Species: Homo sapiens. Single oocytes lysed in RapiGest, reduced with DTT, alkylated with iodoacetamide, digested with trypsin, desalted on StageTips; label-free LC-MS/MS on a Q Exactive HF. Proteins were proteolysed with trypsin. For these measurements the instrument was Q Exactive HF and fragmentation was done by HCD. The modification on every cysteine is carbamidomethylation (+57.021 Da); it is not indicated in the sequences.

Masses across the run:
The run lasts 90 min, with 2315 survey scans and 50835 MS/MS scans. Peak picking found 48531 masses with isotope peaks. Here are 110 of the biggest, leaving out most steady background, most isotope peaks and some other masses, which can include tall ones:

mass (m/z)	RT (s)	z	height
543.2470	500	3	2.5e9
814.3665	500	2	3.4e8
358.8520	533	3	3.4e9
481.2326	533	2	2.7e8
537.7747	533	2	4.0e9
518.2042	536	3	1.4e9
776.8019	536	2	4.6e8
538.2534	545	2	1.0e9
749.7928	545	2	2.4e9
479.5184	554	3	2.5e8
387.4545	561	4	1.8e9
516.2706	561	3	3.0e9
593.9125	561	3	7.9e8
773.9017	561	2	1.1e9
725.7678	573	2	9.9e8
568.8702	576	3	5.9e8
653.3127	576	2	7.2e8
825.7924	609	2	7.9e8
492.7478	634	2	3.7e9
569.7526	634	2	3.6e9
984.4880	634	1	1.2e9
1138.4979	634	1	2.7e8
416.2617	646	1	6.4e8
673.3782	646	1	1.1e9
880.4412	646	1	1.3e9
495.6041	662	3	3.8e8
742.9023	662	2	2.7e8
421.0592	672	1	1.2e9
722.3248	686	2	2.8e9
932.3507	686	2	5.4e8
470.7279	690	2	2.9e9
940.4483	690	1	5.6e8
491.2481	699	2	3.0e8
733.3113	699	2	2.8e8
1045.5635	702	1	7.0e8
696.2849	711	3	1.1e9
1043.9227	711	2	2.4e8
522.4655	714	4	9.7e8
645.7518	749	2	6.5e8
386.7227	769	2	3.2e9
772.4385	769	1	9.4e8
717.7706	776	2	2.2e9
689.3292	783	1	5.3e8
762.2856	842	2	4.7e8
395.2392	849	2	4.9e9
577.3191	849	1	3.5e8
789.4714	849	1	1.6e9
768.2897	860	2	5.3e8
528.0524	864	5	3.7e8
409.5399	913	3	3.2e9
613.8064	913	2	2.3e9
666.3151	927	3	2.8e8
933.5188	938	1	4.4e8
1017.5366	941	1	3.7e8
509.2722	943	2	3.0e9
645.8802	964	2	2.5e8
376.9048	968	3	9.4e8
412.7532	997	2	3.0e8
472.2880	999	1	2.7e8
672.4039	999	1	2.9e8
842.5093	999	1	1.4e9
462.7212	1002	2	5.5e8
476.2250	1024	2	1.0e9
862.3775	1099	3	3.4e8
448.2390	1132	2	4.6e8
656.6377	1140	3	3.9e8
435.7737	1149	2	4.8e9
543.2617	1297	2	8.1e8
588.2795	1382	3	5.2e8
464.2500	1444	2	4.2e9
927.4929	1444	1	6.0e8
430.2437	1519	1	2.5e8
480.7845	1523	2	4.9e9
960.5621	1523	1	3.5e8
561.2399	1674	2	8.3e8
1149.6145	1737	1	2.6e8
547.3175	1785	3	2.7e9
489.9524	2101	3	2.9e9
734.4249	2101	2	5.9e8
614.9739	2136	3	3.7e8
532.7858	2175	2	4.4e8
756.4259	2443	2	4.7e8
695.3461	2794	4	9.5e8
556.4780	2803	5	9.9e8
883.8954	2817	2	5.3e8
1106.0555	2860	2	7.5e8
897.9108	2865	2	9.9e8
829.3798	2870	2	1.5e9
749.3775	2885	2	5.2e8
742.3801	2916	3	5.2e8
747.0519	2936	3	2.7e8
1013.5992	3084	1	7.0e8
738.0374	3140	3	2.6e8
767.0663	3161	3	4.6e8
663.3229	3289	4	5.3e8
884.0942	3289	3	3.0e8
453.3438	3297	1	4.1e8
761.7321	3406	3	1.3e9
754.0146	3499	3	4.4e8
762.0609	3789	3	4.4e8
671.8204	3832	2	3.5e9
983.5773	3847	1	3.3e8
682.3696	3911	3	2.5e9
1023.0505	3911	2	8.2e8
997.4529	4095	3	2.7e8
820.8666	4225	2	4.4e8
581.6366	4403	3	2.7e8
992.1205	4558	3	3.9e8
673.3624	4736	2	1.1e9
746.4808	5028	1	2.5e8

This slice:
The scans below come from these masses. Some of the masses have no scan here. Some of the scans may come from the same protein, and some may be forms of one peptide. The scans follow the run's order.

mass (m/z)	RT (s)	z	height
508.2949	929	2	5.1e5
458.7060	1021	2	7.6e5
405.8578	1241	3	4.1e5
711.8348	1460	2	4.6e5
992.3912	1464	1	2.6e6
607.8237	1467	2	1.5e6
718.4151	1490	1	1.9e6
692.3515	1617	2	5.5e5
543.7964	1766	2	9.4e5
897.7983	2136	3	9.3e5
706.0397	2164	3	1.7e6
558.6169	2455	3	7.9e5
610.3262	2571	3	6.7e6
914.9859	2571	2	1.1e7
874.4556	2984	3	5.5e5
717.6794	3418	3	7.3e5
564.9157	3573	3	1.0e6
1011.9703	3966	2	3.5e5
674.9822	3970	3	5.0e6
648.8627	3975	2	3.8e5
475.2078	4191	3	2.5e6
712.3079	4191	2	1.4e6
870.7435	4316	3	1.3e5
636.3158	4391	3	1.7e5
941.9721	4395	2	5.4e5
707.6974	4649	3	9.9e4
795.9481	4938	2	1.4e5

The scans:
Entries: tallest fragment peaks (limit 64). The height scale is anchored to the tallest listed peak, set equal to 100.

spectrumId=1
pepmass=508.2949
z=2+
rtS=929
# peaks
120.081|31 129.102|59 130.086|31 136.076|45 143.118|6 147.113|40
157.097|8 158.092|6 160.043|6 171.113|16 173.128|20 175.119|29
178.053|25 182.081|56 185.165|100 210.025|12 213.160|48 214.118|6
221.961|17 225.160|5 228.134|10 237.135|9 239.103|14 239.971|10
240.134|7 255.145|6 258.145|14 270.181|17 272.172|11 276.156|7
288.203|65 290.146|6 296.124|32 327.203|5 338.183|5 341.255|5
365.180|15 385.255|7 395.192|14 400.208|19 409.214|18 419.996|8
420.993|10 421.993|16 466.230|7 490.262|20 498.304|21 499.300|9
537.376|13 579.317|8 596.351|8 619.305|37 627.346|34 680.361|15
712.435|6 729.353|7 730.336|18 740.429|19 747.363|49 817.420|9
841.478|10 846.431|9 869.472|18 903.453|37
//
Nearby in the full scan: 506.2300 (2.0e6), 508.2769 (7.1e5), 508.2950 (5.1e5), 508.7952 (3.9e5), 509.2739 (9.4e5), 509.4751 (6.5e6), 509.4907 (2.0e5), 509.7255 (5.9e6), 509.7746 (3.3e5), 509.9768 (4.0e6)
Possible peptides:
#1 KLQEQLEK: 60%
Identified fragments: 129.10 y1-H2O, 147.11 y1, 627.35 b5, 130.09 y1-NH3, 740.43 b6, 869.47 b7, 258.15 y2-H2O, 841.48 a7, 276.16 y2, 712.44 a6, 225.16 b2-NH3
Likely co-fragmented peptide: LGVQESDLR [z=2] - 171.11 b2, 175.12 y1, 270.18 b3, 288.20 y2, 490.26 y4, 619.31 y5, 747.36 y6, 846.43 y7, 903.45 y8

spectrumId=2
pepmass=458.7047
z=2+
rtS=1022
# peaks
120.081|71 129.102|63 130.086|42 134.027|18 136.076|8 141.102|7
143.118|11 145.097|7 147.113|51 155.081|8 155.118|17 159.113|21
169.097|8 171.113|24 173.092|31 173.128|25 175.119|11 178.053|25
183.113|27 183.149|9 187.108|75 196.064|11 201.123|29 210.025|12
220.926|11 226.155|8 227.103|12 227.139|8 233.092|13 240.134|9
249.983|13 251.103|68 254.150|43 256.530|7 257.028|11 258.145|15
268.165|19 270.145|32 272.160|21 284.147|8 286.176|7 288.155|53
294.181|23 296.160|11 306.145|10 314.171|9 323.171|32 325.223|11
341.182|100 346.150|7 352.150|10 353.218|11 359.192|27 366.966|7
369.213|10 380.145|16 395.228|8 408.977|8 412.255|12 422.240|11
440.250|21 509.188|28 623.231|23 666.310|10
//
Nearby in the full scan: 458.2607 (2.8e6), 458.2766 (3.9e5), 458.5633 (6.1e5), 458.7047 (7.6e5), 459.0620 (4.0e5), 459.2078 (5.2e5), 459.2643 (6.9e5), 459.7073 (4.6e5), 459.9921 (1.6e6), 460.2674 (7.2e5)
Possible peptides:
#1 ESYDQFK: 95%
Source protein: Poly(A)-specific ribonuclease PNLDC1 (PNLDC1, Q8NA58)
Identified fragments: 120.08 immonium F, 129.10 y1-H2O, 147.11 y1, 130.09 y1-NH3, 623.23 b5, 294.18 y2, 380.15 b3, 422.24 y3, 352.15 a3, 136.08 immonium Y

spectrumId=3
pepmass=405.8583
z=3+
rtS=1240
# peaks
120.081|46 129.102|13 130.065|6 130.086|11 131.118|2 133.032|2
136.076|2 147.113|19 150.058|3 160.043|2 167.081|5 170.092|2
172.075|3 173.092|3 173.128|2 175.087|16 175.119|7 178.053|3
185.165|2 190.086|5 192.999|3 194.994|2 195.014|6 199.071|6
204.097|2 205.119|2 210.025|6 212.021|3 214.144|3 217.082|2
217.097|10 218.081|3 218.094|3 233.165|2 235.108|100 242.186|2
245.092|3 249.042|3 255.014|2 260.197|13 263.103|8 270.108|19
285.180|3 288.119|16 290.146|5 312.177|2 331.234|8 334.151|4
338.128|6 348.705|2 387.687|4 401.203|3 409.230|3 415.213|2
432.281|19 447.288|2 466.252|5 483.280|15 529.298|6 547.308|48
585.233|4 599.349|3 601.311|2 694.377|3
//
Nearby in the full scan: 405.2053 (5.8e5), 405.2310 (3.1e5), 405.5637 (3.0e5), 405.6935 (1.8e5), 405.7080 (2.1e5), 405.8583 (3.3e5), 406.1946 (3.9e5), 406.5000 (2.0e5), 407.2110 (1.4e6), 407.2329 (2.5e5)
Possible peptides:
#1 QMLDDFGPHR: 90%
Source protein: Uroporphyrinogen decarboxylase (UROD, P06132)
Identified fragments: 120.08 immonium F, 175.12 y1, 466.25 y4, 585.23 b5-H2O, 409.23 y3, 312.18 y2, 205.12 y3(2+)

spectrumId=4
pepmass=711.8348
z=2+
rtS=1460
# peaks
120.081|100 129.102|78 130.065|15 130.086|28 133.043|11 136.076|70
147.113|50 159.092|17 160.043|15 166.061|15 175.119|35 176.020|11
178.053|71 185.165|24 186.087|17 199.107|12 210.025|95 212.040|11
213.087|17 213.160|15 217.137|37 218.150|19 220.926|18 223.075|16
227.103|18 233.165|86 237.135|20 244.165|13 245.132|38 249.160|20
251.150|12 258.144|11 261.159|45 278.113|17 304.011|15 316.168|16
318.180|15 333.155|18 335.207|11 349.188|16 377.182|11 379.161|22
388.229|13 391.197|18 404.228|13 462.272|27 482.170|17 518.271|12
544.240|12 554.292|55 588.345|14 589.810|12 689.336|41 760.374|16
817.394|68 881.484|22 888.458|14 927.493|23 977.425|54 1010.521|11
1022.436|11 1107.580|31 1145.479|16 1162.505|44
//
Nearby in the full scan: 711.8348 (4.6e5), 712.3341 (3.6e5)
Possible peptides:
#1 IFGQCGAGNNWAK: 99%
Source protein: Tubulin beta-8 chain (TUBB8, Q3ZCM7)
Identified fragments: 120.08 immonium F, 233.17 a2, 129.10 y1-H2O, 817.39 y8, 977.43 y9, 147.11 y1, 261.16 b2, 1162.51 y11, 689.34 y6, 130.09 y1-NH3, 218.15 y2, 333.16 internal FGQ, 159.09 immonium W, 186.09 internal GAG, 760.37 y7, 1145.48 y11-NH3, 318.18 b3, 404.23 y3, 518.27 y4, 133.04 immonium C(cam)

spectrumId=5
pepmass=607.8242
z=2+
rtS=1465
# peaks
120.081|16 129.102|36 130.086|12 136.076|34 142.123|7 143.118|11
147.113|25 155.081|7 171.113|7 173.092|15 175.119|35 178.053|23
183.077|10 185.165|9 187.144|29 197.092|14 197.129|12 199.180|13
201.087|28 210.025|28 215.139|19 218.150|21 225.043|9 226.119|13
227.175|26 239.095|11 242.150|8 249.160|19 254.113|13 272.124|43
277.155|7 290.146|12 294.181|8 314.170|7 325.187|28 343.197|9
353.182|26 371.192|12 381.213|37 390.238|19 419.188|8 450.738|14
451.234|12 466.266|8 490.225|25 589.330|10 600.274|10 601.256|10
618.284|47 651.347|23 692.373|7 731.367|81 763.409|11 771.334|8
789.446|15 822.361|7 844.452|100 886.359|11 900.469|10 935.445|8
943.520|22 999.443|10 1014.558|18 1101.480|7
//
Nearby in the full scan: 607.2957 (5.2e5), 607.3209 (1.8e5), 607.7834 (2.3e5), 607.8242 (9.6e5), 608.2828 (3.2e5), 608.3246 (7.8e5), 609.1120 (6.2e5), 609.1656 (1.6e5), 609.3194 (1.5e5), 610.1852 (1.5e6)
Possible peptides:
#1 EAAVLLQAEDR: 99%
Source protein: Malonyl-CoA decarboxylase, mitochondrial (MLYCD, O95822)
Identified fragments: 844.45 y7, 731.37 y6, 618.28 y5, 272.12 b3, 175.12 y1, 201.09 b2, 353.18 b4-H2O, 227.18 internal LL, 490.23 y4, 943.52 y8, 1014.56 y9, 173.09 a2, 254.11 b3-H2O, 199.18 internal LL-CO, 290.15 y2, 371.19 b4, 143.12 internal AV-CO, 601.26 y5-NH3, 600.27 y5-H2O, 183.08 b2-H2O, 343.20 a4, 242.15 internal LQ, 466.27 b5-H2O, 419.19 y3, 171.11 internal AV

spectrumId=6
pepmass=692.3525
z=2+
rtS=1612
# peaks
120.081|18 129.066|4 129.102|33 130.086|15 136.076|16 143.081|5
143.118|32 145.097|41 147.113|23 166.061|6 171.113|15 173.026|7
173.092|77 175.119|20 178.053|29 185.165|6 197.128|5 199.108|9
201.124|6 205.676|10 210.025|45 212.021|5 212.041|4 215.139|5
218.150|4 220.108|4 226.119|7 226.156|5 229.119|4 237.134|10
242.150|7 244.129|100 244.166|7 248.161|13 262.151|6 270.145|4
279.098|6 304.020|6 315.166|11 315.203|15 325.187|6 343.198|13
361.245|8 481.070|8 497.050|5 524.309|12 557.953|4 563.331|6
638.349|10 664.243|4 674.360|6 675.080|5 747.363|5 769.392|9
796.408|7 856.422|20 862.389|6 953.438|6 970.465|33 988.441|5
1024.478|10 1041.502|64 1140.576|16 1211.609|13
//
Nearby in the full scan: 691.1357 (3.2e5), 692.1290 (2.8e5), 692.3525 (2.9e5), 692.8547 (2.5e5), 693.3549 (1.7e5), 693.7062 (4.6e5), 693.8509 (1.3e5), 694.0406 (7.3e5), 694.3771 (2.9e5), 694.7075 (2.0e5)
Possible peptides:
#1 TAAVANSMNYLTK: 99%
Source protein: UDP-glucose:glycoprotein glucosyltransferase 1 (UGGT1, Q9NYU2)
Identified fragments: 244.13 b3, 173.09 b2, 1041.50 y9, 145.10 a2, 129.10 y1-H2O, 970.47 y8, 143.12 internal AV-CO, 147.11 y1, 856.42 y7, 136.08 immonium Y, 1140.58 y10, 130.09 y1-NH3, 171.11 internal AV, 315.20 a4, 1211.61 y11, 343.20 b4, 248.16 y2, 524.31 y4, 638.35 y5, 1024.48 y9-NH3, 769.39 y6, 361.25 y3, 242.15 internal AAV, 226.12 b3-H2O, 953.44 y8-NH3, 325.19 b4-H2O, 197.13 internal LT-H2O, 143.08 internal AA, 215.14 internal LT

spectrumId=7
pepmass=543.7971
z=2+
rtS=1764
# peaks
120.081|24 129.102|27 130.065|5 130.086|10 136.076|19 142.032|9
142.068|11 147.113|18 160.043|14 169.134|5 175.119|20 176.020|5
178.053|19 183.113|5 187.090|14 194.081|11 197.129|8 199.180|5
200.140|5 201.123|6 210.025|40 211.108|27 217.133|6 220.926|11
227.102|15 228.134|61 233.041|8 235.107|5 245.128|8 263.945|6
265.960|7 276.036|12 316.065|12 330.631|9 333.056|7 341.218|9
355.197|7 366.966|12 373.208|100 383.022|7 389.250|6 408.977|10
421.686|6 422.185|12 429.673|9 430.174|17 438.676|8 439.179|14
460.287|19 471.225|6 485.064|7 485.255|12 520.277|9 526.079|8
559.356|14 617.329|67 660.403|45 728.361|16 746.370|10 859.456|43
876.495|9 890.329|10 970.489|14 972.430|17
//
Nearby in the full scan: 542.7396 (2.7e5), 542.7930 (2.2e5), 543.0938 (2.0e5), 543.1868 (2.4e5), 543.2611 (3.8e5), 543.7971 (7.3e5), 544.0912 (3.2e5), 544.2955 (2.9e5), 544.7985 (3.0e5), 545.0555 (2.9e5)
Possible peptides:
#1 VQLEPFPEK: 99%
Source protein: Deoxyguanosine kinase, mitochondrial (DGUOK, Q16854)
Identified fragments: 373.21 y3, 617.33 y5, 228.13 b2, 859.46 y7, 129.10 y1-H2O, 211.11 b2-NH3, 120.08 immonium F, 147.11 y1, 728.36 y6-H2O, 227.10 internal EP, 970.49 y8-NH3, 485.26 y8-H2O(2+), 130.09 y1-NH3, 746.37 y6, 520.28 y4, 341.22 b3, 245.13 internal PF, 355.20 y3-H2O, 471.23 internal EPFP, 217.13 internal PF-CO, 200.14 a2

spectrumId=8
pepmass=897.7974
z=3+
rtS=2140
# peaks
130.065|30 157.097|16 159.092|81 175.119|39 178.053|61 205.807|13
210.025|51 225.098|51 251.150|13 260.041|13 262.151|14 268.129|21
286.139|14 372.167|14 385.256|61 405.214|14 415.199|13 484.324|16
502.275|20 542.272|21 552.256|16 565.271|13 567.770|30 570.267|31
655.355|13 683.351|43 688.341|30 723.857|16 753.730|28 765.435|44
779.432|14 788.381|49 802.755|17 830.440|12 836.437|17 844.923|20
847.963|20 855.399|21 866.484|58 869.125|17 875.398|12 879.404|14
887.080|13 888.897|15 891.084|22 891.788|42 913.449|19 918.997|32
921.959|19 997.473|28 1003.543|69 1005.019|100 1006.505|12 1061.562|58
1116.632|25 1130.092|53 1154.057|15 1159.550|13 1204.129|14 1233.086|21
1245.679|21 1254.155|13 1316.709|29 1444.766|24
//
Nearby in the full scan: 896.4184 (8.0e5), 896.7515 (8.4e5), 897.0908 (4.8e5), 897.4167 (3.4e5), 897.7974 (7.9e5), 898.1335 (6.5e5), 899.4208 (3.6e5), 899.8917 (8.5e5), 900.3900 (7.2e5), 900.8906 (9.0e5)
Possible peptides:
#1 SPTFHLGDAAHLQAEIHTGSHVPLR: 99%
Source protein: Zona pellucida sperm-binding protein 3 (ZP3, P21754)
Identified fragments: 1005.02 y19(2+), 1003.54 y9, 385.26 y3, 1061.56 y20(2+), 866.48 y8, 1130.09 y21(2+), 225.10 internal SH, 788.38 b15(2+), 765.44 y7, 683.35 b6, 891.79 p-H2O(3+), 175.12 y1, 919.00 y17(2+), 570.27 b5, 688.34 b13(2+), 567.77 b11(2+), 1316.71 y12, 997.47 b10, 1116.63 y10, 1444.77 y13, 542.27 a5, 268.13 b3-H2O, 1245.68 y11, 855.40 b8, 502.28 y9(2+), 847.96 y15(2+), 844.92 b16(2+), 913.45 b17(2+), 836.44 y23(3+), 802.76 y22(3+), 484.32 y4, 157.10 a2, 723.86 b14(2+), 552.26 b5-H2O, 1154.06 b22(2+), 286.14 b3, 779.43 y14(2+), 251.15 internal HL, 415.20 b4-H2O, 655.36 a6, 1254.16 y23(2+)

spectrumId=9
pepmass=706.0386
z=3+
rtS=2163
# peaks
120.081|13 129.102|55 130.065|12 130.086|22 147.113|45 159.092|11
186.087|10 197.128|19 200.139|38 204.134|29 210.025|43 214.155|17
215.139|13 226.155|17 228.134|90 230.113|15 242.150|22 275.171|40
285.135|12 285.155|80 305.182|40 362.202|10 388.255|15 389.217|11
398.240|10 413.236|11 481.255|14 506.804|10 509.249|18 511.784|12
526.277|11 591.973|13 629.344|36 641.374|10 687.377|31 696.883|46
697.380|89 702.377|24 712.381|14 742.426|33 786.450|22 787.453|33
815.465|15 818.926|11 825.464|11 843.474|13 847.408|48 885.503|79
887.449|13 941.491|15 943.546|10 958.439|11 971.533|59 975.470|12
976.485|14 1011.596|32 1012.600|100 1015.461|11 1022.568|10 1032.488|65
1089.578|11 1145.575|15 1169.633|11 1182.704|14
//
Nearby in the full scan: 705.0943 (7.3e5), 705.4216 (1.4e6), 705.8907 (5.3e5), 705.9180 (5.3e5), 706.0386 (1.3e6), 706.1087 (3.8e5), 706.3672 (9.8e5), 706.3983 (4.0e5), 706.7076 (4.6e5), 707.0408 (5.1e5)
Possible peptides:
#1 MREIVLTQIGQCGNQIGAK: 99%
Source protein: Tubulin beta-8 chain (TUBB8, Q3ZCM7)
Identified fragments: 1032.49 y10, 971.53 b8, 129.10 y1-H2O, 847.41 y8, 147.11 y1, 275.17 y3, 200.14 y2-H2O, 629.34 b5, 742.43 b6, 687.38 y7, 242.15 internal IGA, 130.09 y1-NH3, 1145.58 y11, 388.26 y4, 976.49 b18-H2O(2+), 843.47 b7, 975.47 y9, 958.44 y9-NH3, 825.46 b7-H2O, 1015.46 y10-NH3, 413.24 b7-H2O(2+)

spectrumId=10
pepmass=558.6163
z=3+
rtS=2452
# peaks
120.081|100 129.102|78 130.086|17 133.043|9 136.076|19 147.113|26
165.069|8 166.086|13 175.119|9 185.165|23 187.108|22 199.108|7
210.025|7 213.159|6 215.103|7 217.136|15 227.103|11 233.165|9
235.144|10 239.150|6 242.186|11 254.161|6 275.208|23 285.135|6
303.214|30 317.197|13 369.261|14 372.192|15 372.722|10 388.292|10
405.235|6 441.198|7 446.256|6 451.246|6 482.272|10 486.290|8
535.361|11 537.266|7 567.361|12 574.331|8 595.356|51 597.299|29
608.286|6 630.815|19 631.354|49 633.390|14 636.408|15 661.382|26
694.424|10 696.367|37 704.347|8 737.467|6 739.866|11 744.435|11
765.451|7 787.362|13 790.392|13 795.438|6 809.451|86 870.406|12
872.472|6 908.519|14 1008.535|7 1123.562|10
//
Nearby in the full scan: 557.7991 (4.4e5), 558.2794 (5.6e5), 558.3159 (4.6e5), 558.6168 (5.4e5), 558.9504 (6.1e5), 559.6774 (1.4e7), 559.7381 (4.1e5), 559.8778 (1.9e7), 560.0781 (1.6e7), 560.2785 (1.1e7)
Possible peptides:
#1 FFRPLPESYDQFK: 90%
Source protein: Poly(A)-specific ribonuclease PNLDC1 (PNLDC1, Q8NA58)
Identified fragments: 120.08 immonium F, 129.10 y1-H2O, 661.38 b5, 147.11 y1, 136.08 immonium Y, 130.09 y1-NH3, 633.39 a5, 787.36 y6, 537.27 y4, 451.25 b3

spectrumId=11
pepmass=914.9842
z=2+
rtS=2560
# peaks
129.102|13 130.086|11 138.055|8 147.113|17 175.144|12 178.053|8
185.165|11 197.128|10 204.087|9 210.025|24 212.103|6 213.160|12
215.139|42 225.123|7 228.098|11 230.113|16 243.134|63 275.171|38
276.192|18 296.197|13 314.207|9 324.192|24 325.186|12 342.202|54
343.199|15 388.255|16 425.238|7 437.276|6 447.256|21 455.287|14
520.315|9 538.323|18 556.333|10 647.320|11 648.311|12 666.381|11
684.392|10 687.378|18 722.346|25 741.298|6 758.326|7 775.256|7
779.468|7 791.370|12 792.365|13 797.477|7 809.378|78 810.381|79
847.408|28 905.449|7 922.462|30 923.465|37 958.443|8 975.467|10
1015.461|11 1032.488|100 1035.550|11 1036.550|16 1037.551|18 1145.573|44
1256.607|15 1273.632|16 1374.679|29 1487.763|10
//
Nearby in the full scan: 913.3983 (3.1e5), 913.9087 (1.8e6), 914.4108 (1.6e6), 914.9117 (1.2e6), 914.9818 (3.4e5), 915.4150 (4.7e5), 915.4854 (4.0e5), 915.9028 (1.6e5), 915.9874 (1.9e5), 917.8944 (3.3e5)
Compared with scan 9, this peptide measures about 287.14 Da lighter. Recurring here: scan 9's y1, y3, y4, y7, y8, y9, y10 and y11. Shifted by that mass: scan 9's b5 to 342.20 (b3 here), b6 to 455.29 (b4 here), b7 to 556.33 (b5 here), b8 to 684.39 (b6 here).
Possible peptides:
#1 EIVLTQIGQCGNQIGAK: 99%
Source protein: Tubulin beta-8 chain (TUBB8, Q3ZCM7)
Identified fragments: 1032.49 y10, 243.13 b2, 342.20 b3, 1145.57 y11, 215.14 a2, 275.17 y3, 1374.68 y13, 847.41 y8, 324.19 b3-H2O, 687.38 y7, 538.32 b5-H2O, 147.11 y1, 230.11 internal TQ, 388.26 y4, 1273.63 y12, 343.20 internal LTQ, 1256.61 y12-NH3, 455.29 b4, 129.10 y1-H2O, 213.16 internal IV, 325.19 internal LTQ-H2O, 130.09 y1-NH3, 666.38 b6-H2O, 1015.46 y10-NH3, 185.17 internal IV-CO, 684.39 b6, 1487.76 y14, 556.33 b5, 975.47 y9, 314.21 a3, 958.44 y9-NH3, 779.47 b7-H2O, 225.12 b2-H2O, 797.48 b7, 212.10 internal TQ-H2O, 437.28 b4-H2O

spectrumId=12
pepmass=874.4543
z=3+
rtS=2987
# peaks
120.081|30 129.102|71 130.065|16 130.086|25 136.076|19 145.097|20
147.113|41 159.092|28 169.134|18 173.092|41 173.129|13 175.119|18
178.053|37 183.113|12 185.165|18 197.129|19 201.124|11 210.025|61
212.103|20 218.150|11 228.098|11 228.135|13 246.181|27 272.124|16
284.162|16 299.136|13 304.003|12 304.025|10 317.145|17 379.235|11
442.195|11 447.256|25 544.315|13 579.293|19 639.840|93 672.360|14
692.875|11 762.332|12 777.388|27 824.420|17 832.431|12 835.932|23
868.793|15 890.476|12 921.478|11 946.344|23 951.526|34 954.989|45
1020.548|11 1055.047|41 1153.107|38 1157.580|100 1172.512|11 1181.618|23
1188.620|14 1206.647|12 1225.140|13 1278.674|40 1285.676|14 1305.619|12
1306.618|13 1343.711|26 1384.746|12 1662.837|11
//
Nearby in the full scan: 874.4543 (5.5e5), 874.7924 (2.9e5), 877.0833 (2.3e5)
Possible peptides:
#1 ATGSPVSIFVYDVKPGAEEQTQVAK: 90%
Source protein: N-terminal kinase-like protein (SCYL1, Q96KG9)
Identified fragments: 1157.58 y11, 129.10 y1-H2O, 954.99 y17(2+), 147.11 y1, 1055.05 y19(2+), 173.09 b2, 1153.11 y21(2+), 120.08 immonium F, 130.09 y1-NH3, 145.10 a2, 212.10 b3-H2O, 579.29 y11(2+), 136.08 immonium Y, 317.15 b4, 284.16 internal SPV, 1285.68 y12, 299.14 b4-H2O, 1225.14 y23(2+), 544.32 internal PVSIF, 1384.75 y13, 1662.84 y15, 692.88 y13(2+), 218.15 y2, 201.12 y2-NH3

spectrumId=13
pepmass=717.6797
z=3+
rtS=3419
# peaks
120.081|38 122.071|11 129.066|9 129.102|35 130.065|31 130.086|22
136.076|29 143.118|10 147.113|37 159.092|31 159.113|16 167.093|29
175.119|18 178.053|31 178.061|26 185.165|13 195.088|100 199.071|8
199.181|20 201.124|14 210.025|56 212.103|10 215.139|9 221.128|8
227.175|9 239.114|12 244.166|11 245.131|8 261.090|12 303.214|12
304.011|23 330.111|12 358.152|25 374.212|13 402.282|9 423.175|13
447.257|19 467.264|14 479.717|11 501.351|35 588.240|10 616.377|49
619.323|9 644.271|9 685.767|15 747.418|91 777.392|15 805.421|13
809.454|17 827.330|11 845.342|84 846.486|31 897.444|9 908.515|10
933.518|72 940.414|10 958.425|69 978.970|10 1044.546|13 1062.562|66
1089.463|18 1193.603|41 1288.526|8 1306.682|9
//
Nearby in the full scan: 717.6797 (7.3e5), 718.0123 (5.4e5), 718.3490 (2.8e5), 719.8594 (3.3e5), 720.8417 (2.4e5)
Possible peptides:
#1 GHYTEGAELMESVMDVVRK: 99%
Source protein: Tubulin beta-8 chain (TUBB8, Q3ZCM7)
Identified fragments: 195.09 b2, 747.42 y6, 845.34 b8, 933.52 y8, 958.43 b9, 1062.56 y9, 616.38 y5, 1193.60 y10, 147.11 y1, 501.35 y4, 129.10 y1-H2O, 846.49 y7, 167.09 a2, 136.08 immonium Y, 358.15 b3, 130.09 y1-NH3, 1089.46 b10, 467.26 y8(2+), 374.21 y6(2+), 423.18 b8(2+), 1044.55 y9-H2O, 261.09 internal ME, 303.21 y2, 479.72 b9(2+), 827.33 b8-H2O, 978.97 y17(2+), 588.24 b5, 940.41 b9-H2O, 1306.68 y11, 402.28 y3, 644.27 b12-H2O(2+), 897.44 y16(2+), 129.07 internal GA, 245.13 internal LM

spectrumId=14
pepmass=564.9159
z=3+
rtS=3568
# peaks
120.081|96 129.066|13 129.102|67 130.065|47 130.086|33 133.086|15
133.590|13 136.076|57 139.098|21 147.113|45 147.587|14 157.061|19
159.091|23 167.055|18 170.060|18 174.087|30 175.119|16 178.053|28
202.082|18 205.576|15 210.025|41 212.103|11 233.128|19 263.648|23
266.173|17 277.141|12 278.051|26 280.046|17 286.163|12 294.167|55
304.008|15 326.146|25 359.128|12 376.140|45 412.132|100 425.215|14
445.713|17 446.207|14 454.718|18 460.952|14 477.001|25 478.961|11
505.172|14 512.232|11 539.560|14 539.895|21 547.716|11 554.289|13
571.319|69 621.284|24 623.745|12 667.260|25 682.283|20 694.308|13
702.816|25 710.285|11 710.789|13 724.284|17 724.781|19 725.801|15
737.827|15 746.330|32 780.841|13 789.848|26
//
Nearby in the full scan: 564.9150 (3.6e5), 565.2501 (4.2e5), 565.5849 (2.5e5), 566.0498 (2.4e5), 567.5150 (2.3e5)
Possible peptides:
#1 NSSYFADWLPNNVK with a calcium ion in place of two protons (+37.947 Da) (unlocalised): 90%
Source protein: Tubulin beta-8 chain (TUBB8, Q3ZCM7)
Identified fragments: 120.08 immonium F, 571.32 y5, 129.10 y1-H2O, 136.08 immonium Y, 147.11 y1, 130.09 y1-NH3, 746.33 y12(2+), 174.09 a2, 789.85 y13(2+), 702.82 y11(2+), 326.15 internal PNN, 621.28 y10(2+), 159.09 immonium W, 202.08 b2, 425.22 internal PNNV, 780.84 y13-H2O(2+), 694.31 y11-NH3(2+), 554.29 y5-NH3, 286.16 y5(2+), 512.23 y8(2+)

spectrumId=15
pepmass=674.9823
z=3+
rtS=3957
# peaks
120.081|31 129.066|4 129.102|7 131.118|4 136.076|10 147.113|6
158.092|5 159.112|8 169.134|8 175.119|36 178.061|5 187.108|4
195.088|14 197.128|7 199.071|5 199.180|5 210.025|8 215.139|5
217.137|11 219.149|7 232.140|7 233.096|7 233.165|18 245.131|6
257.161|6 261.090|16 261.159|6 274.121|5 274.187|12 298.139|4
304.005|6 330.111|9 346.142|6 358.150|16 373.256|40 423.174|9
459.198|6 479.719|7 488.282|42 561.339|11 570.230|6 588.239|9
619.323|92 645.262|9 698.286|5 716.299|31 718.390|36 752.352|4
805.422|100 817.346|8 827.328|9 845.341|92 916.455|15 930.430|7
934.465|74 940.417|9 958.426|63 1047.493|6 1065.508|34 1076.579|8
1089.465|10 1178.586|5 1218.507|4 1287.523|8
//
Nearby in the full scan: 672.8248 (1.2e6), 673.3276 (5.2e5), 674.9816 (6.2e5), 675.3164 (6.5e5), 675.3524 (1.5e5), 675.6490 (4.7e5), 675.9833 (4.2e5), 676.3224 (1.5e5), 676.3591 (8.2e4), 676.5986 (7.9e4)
Relative to scan 13, the neutral mass is about 128.09 Da lighter. Shared peaks include scan 13's b2, b3, b5, b8, b8(2+), b9, b9(2+) and b10. Shifted by that mass: that scan's y2 to 175.12 (y1 here), y3 to 274.19 (y2 here), y4 to 373.26 (y3 here), y5 to 488.28 (y4 here), y6 to 619.32 (y5 here).
Possible peptides:
#1 GHYTEGAELMESVMDVVR: 99%
Source protein: Tubulin beta-8 chain (TUBB8, Q3ZCM7)
Identified fragments: 805.42 y7, 845.34 b8, 619.32 y5, 934.47 y8, 958.43 b9, 488.28 y4, 373.26 y3, 175.12 y1, 718.39 y6, 1065.51 y9, 716.30 b7, 261.09 internal ME, 358.15 b3, 916.46 y8-H2O, 195.09 b2, 274.19 y2, 217.14 internal LM-CO, 136.08 immonium Y, 1089.47 b10, 940.42 b9-H2O, 827.33 b8-H2O, 423.17 b8(2+), 588.24 b5, 645.26 b6, 817.35 a8, 159.11 internal SV-CO, 1287.52 b12-H2O, 233.10 internal ME-CO, 930.43 a9, 479.72 b9(2+), 257.16 y2-NH3, 459.20 b4, 346.14 internal VMD, 245.13 internal LM, 570.23 b5-H2O, 1047.49 y9-H2O, 1178.59 y10, 698.29 b7-H2O, 158.09 y1-NH3, 1218.51 b11, 129.07 internal GA, 187.11 internal SV

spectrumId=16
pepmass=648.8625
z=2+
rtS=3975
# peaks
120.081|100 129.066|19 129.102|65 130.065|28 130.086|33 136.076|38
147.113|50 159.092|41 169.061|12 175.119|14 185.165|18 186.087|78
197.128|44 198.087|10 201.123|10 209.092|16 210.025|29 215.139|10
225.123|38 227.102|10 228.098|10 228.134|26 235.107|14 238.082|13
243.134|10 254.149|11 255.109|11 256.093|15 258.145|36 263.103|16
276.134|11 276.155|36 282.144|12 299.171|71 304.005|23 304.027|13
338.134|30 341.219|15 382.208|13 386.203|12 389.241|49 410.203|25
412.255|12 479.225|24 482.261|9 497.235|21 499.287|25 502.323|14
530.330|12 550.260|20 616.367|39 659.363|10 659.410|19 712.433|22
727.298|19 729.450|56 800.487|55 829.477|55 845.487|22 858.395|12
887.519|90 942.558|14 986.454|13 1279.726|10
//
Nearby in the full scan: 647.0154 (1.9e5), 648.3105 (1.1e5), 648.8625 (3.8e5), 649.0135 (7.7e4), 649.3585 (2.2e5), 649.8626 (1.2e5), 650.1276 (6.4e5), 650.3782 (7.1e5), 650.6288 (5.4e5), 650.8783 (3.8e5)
Possible peptides:
#1 [Gln->pyro-Glu]-QIGQSALNIIEK: 99%
Source protein: Importin subunit alpha-8 (KPNA7, A9QM74)
Identified fragments: 887.52 y8, 186.09 internal GQ, 299.17 internal IGQ, 129.10 y1-H2O, 729.45 y6, 800.49 y7, 147.11 y1, 389.24 y3, 197.13 a2, 616.37 y5, 225.12 b2, 276.16 y2, 258.15 y2-H2O, 130.09 y1-NH3, 228.13 internal LN, 410.20 b4, 499.29 y9-H2O(2+), 479.23 b5-H2O, 497.24 b5, 550.26 b6-H2O, 341.22 internal LNI, 502.32 y4, 382.21 a4, 412.26 internal ALNI, 282.14 b3, 386.20 internal IGQS, 254.15 a3, 243.13 internal IE, 215.14 internal IE-CO

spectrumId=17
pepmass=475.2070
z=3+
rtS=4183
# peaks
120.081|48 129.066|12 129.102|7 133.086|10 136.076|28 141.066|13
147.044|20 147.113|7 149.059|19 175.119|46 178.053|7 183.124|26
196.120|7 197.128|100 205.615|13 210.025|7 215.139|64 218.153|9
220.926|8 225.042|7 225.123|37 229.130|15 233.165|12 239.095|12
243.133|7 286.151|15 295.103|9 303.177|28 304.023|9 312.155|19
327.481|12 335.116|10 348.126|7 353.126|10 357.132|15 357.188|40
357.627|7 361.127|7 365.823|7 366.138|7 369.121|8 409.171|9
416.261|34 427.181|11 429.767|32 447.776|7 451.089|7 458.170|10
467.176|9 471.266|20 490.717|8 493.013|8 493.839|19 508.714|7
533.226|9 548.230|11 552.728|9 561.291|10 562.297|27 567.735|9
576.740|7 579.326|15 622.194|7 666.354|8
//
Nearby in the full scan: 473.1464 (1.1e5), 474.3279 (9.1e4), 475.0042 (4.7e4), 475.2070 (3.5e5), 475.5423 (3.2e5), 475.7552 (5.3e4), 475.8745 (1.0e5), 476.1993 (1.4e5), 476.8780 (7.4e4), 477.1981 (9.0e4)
Possible peptides:
#1 ELSDFISYLQR + an iron(III) ion in place of three protons (+52.911 Da) (site open): 90%
Source protein: Protein disulfide-isomerase A3 (PDIA3, P30101)
Identified fragments: 215.14 a2, 120.08 immonium F, 175.12 y1, 225.12 b2-H2O, 416.26 y3, 136.08 immonium Y, 303.18 y2, 562.30 y4-NH3, 312.16 b3-H2O, 579.33 y4, 286.15 y2-NH3, 666.35 y5, 243.13 b2

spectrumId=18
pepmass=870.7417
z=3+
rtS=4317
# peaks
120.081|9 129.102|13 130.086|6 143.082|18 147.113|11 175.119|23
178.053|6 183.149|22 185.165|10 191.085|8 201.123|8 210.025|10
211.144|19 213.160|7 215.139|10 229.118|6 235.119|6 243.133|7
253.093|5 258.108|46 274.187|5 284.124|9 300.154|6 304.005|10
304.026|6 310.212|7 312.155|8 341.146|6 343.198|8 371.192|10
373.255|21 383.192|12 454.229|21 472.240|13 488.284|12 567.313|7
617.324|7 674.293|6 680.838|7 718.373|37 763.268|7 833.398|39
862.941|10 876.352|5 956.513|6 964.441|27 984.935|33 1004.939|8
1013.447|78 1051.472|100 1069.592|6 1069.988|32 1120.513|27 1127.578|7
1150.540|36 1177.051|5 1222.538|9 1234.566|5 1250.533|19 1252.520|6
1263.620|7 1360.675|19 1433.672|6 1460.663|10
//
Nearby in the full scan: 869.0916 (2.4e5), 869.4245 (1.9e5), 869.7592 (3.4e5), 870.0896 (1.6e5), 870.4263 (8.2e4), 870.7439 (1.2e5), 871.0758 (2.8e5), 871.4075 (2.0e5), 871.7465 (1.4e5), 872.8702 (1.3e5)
Possible peptides:
#1 AADLTLGPEACEPLVSMDTEDVVR with a sodium ion in place of a proton (+21.982 Da); the site is not settled: 90%
Source protein: Zona pellucida sperm-binding protein 3 (ZP3, P21754)
Identified fragments: 1051.47 y9, 1013.45 y18(2+), 258.11 b3, 833.40 y7, 718.37 y6, 1150.54 y10, 984.94 y17(2+), 1069.99 y19(2+), 964.44 y8, 1120.51 y20(2+), 175.12 y1, 183.15 internal PL-CO, 373.26 y3, 454.23 b5-H2O, 211.14 internal PL, 1360.68 y12, 1250.53 b12, 143.08 b2, 472.24 b5, 488.28 y4, 1460.66 b14, 185.17 internal LV-CO, 371.19 b4, 215.14 internal LT, 284.12 internal GPE, 1222.54 a12, 201.12 internal DL-CO, 1004.94 y18-NH3(2+), 343.20 a4, 617.32 y5, 213.16 internal LV, 567.31 b6-H2O, 680.84 y12(2+), 310.21 internal PLV, 1263.62 y11, 229.12 internal DL, 300.15 internal ADL, 1177.05 y21(2+), 274.19 y2, 1234.57 y22(2+)

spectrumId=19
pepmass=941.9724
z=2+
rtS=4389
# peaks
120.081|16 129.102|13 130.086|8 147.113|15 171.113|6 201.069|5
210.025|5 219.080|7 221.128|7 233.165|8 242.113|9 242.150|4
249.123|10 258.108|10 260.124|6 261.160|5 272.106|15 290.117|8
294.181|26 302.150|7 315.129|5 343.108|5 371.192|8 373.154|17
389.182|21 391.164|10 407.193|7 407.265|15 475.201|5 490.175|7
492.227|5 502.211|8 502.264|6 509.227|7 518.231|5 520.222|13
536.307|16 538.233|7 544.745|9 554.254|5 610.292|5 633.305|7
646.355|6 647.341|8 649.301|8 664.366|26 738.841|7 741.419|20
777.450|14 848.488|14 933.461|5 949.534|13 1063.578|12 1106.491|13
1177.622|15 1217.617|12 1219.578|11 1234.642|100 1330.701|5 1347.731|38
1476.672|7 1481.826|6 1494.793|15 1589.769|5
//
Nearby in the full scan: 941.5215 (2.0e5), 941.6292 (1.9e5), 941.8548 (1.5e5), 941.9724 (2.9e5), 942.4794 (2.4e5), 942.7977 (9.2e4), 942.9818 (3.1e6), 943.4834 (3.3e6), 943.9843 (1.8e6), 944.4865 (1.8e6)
Possible peptides:
#1 M[Oxidation]SAT[Dehydrated]FIGNNTAIQELFK: 50%
#2 M[Oxidation]S[Dehydrated]ATFIGNNTAIQELFK: 40%
Source protein: Tubulin beta-8 chain (TUBB8, Q3ZCM7)
Identified fragments for the first candidate: 1234.64 y11, 1347.73 y12, 294.18 y2, 664.37 y5, 389.18 internal SAT[Dehydrated]F, 536.31 y4, 120.08 immonium F, 1177.62 y10, 147.11 y1, 1494.79 y13, 407.27 y3, 777.45 y6, 848.49 y7, 129.10 y1-H2O, 1106.49 b11, 949.53 y8, 1063.58 y9, 1217.62 y11-NH3, 1219.58 b12, 258.11 internal QE, 242.11 b3-CH4SO, 649.30 b6, 371.19 internal IQE, 233.17 internal FI-CO, 647.34 y5-NH3, 130.09 y1-NH3, 302.15 internal AT[Dehydrated]F, 1476.67 b14, 646.36 y5-H2O, 171.11 internal IG, 261.16 internal FI, 1589.77 b15, 933.46 p-NH3(2+), 1330.70 y12-NH3, 242.15 internal IQ

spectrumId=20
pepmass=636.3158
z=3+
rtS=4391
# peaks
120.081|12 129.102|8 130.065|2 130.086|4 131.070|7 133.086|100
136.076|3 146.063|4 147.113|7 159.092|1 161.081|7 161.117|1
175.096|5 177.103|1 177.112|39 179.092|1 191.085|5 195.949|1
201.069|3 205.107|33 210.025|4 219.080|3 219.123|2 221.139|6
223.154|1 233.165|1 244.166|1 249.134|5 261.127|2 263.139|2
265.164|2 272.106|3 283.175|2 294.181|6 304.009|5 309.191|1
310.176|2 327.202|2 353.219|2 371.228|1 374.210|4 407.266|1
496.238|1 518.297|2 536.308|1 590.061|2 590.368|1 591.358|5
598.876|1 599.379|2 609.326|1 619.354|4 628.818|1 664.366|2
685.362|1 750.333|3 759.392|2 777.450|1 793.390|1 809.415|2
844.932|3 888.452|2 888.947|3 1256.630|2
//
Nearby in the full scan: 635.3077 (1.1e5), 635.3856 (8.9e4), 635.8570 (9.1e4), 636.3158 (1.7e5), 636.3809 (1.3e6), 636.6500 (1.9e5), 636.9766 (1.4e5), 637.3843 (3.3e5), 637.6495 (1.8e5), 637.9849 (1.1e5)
Possible peptides: no peptide assigned

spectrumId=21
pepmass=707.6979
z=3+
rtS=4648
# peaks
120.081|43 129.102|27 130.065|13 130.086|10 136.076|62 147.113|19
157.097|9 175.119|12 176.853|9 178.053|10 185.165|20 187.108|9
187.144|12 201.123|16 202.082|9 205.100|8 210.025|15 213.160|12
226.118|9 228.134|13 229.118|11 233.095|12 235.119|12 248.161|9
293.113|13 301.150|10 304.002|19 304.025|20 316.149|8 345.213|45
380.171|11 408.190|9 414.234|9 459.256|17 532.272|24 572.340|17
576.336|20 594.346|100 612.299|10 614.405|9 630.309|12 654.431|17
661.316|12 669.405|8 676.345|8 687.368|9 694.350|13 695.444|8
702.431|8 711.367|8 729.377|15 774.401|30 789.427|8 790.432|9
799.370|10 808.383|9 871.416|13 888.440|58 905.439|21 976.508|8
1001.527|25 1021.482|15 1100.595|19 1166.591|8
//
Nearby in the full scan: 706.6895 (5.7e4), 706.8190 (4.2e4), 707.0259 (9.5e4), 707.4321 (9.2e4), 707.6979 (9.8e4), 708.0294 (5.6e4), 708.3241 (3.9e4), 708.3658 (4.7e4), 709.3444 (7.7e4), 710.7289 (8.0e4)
Possible peptides:
#1 VSNLSEVYEVLNSDLNPTK: 99%
Source protein: Poly(A)-specific ribonuclease PNLDC1 (PNLDC1, Q8NA58)
Identified fragments: 136.08 immonium Y, 888.44 y8, 345.21 y3, 774.40 y7, 129.10 y1-H2O, 1001.53 y9, 147.11 y1, 1100.60 y10, 459.26 y4, 572.34 y5, 1021.48 b9, 729.38 b7, 871.42 y8-NH3, 630.31 b6, 130.09 y1-NH3, 301.15 b3, 612.30 b6-H2O, 687.37 y6, 414.23 b4, 187.11 b2, 248.16 y2, 711.37 b7-H2O, 316.15 internal SEV

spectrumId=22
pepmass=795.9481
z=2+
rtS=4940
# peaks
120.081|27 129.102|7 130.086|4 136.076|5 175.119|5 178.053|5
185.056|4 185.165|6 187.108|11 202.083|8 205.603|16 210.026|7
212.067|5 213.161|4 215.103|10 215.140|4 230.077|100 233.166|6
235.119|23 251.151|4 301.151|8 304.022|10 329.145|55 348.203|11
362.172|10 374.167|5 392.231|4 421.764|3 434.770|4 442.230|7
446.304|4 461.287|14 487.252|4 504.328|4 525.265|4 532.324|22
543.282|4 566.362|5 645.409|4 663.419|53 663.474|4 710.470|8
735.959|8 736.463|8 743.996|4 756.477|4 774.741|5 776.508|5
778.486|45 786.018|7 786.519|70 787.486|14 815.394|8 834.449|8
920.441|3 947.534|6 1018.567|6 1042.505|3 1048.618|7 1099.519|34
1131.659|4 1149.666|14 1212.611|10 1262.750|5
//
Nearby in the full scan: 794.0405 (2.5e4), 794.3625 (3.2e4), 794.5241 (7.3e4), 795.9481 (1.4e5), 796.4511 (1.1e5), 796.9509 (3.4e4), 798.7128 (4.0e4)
Possible peptides:
#1 DNVITSNAIPHLLAL: 99%
Source protein: Importin subunit alpha-8 (KPNA7, A9QM74)
Identified fragments: 230.08 b2, 329.15 b3, 663.42 y6, 532.32 internal PHLLA, 461.29 internal IPHL, 1149.67 y11, 348.20 internal IPH, 815.39 b8, 301.15 a3, 202.08 a2, 1048.62 y10, 442.23 b4, 374.17 internal TSNA, 1262.75 y12, 566.36 y5, 212.07 b2-H2O, 776.51 y7, 525.27 b5-H2O, 543.28 b5, 1131.66 y11-H2O

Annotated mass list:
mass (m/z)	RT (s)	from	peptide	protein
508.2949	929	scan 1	KLQEQLEK (uncertain)	-
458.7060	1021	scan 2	ESYDQFK	PNLDC1
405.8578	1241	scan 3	QMLDDFGPHR	UROD
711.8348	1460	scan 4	IFGQCGAGNNWAK	TUBB8
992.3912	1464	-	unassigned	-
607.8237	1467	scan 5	EAAVLLQAEDR	MLYCD
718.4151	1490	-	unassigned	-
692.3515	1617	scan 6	TAAVANSMNYLTK	UGGT1
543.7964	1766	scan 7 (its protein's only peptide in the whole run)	VQLEPFPEK	DGUOK (rests on one peptide)
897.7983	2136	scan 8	SPTFHLGDAAHLQAEIHTGSHVPLR	ZP3
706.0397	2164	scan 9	MREIVLTQIGQCGNQIGAK	TUBB8
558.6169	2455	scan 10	FFRPLPESYDQFK	PNLDC1
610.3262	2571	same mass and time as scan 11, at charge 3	EIVLTQIGQCGNQIGAK	TUBB8
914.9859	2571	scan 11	EIVLTQIGQCGNQIGAK	TUBB8
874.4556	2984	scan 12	ATGSPVSIFVYDVKPGAEEQTQVAK	SCYL1
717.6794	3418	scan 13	GHYTEGAELMESVMDVVRK	TUBB8
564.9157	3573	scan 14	NSSYFADWLPNNVK with a calcium ion in place of two protons (+37.947 Da) (unlocalised)	TUBB8
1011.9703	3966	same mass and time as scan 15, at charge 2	GHYTEGAELMESVMDVVR	TUBB8
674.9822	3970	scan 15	GHYTEGAELMESVMDVVR	TUBB8
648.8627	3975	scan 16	[Gln->pyro-Glu]-QIGQSALNIIEK	KPNA7
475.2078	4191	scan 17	ELSDFISYLQR with an iron(III) ion in place of three protons (+52.911 Da); the site is not settled	PDIA3
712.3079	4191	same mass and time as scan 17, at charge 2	ELSDFISYLQR + an iron(III) ion in place of three protons (+52.911 Da) (site open)	PDIA3
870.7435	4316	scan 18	AADLTLGPEACEPLVSMDTEDVVR with a sodium ion in place of a proton (+21.982 Da); the site is not settled	ZP3
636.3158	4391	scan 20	unassigned	-
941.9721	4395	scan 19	M[Oxidation]SAT[Dehydrated]FIGNNTAIQELFK (site uncertain)	TUBB8
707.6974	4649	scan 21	VSNLSEVYEVLNSDLNPTK	PNLDC1
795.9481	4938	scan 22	DNVITSNAIPHLLAL	KPNA7

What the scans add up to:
- Scans 2, 10 and 21: 3 peptides of Poly(A)-specific ribonuclease PNLDC1 (PNLDC1, Q8NA58). These scans cover residues 268-280 and 309-327 of its 520 residues.
- Scans 4, 9, 11, 13, 14, 15 and 19: 7 peptides of Tubulin beta-8 chain (TUBB8, Q3ZCM7). These scans cover residues 1-19, 91-122, 337-350 and 363-379 of its 444 residues.
- Scans 8 and 18: 2 peptides of Zona pellucida sperm-binding protein 3 (ZP3, P21754). These scans cover residues 68-91 and 187-211 of its 424 residues.
- Scans 16 and 22: 2 peptides of Importin subunit alpha-8 (KPNA7, A9QM74). These scans cover residues 192-206 and 473-484 of its 516 residues.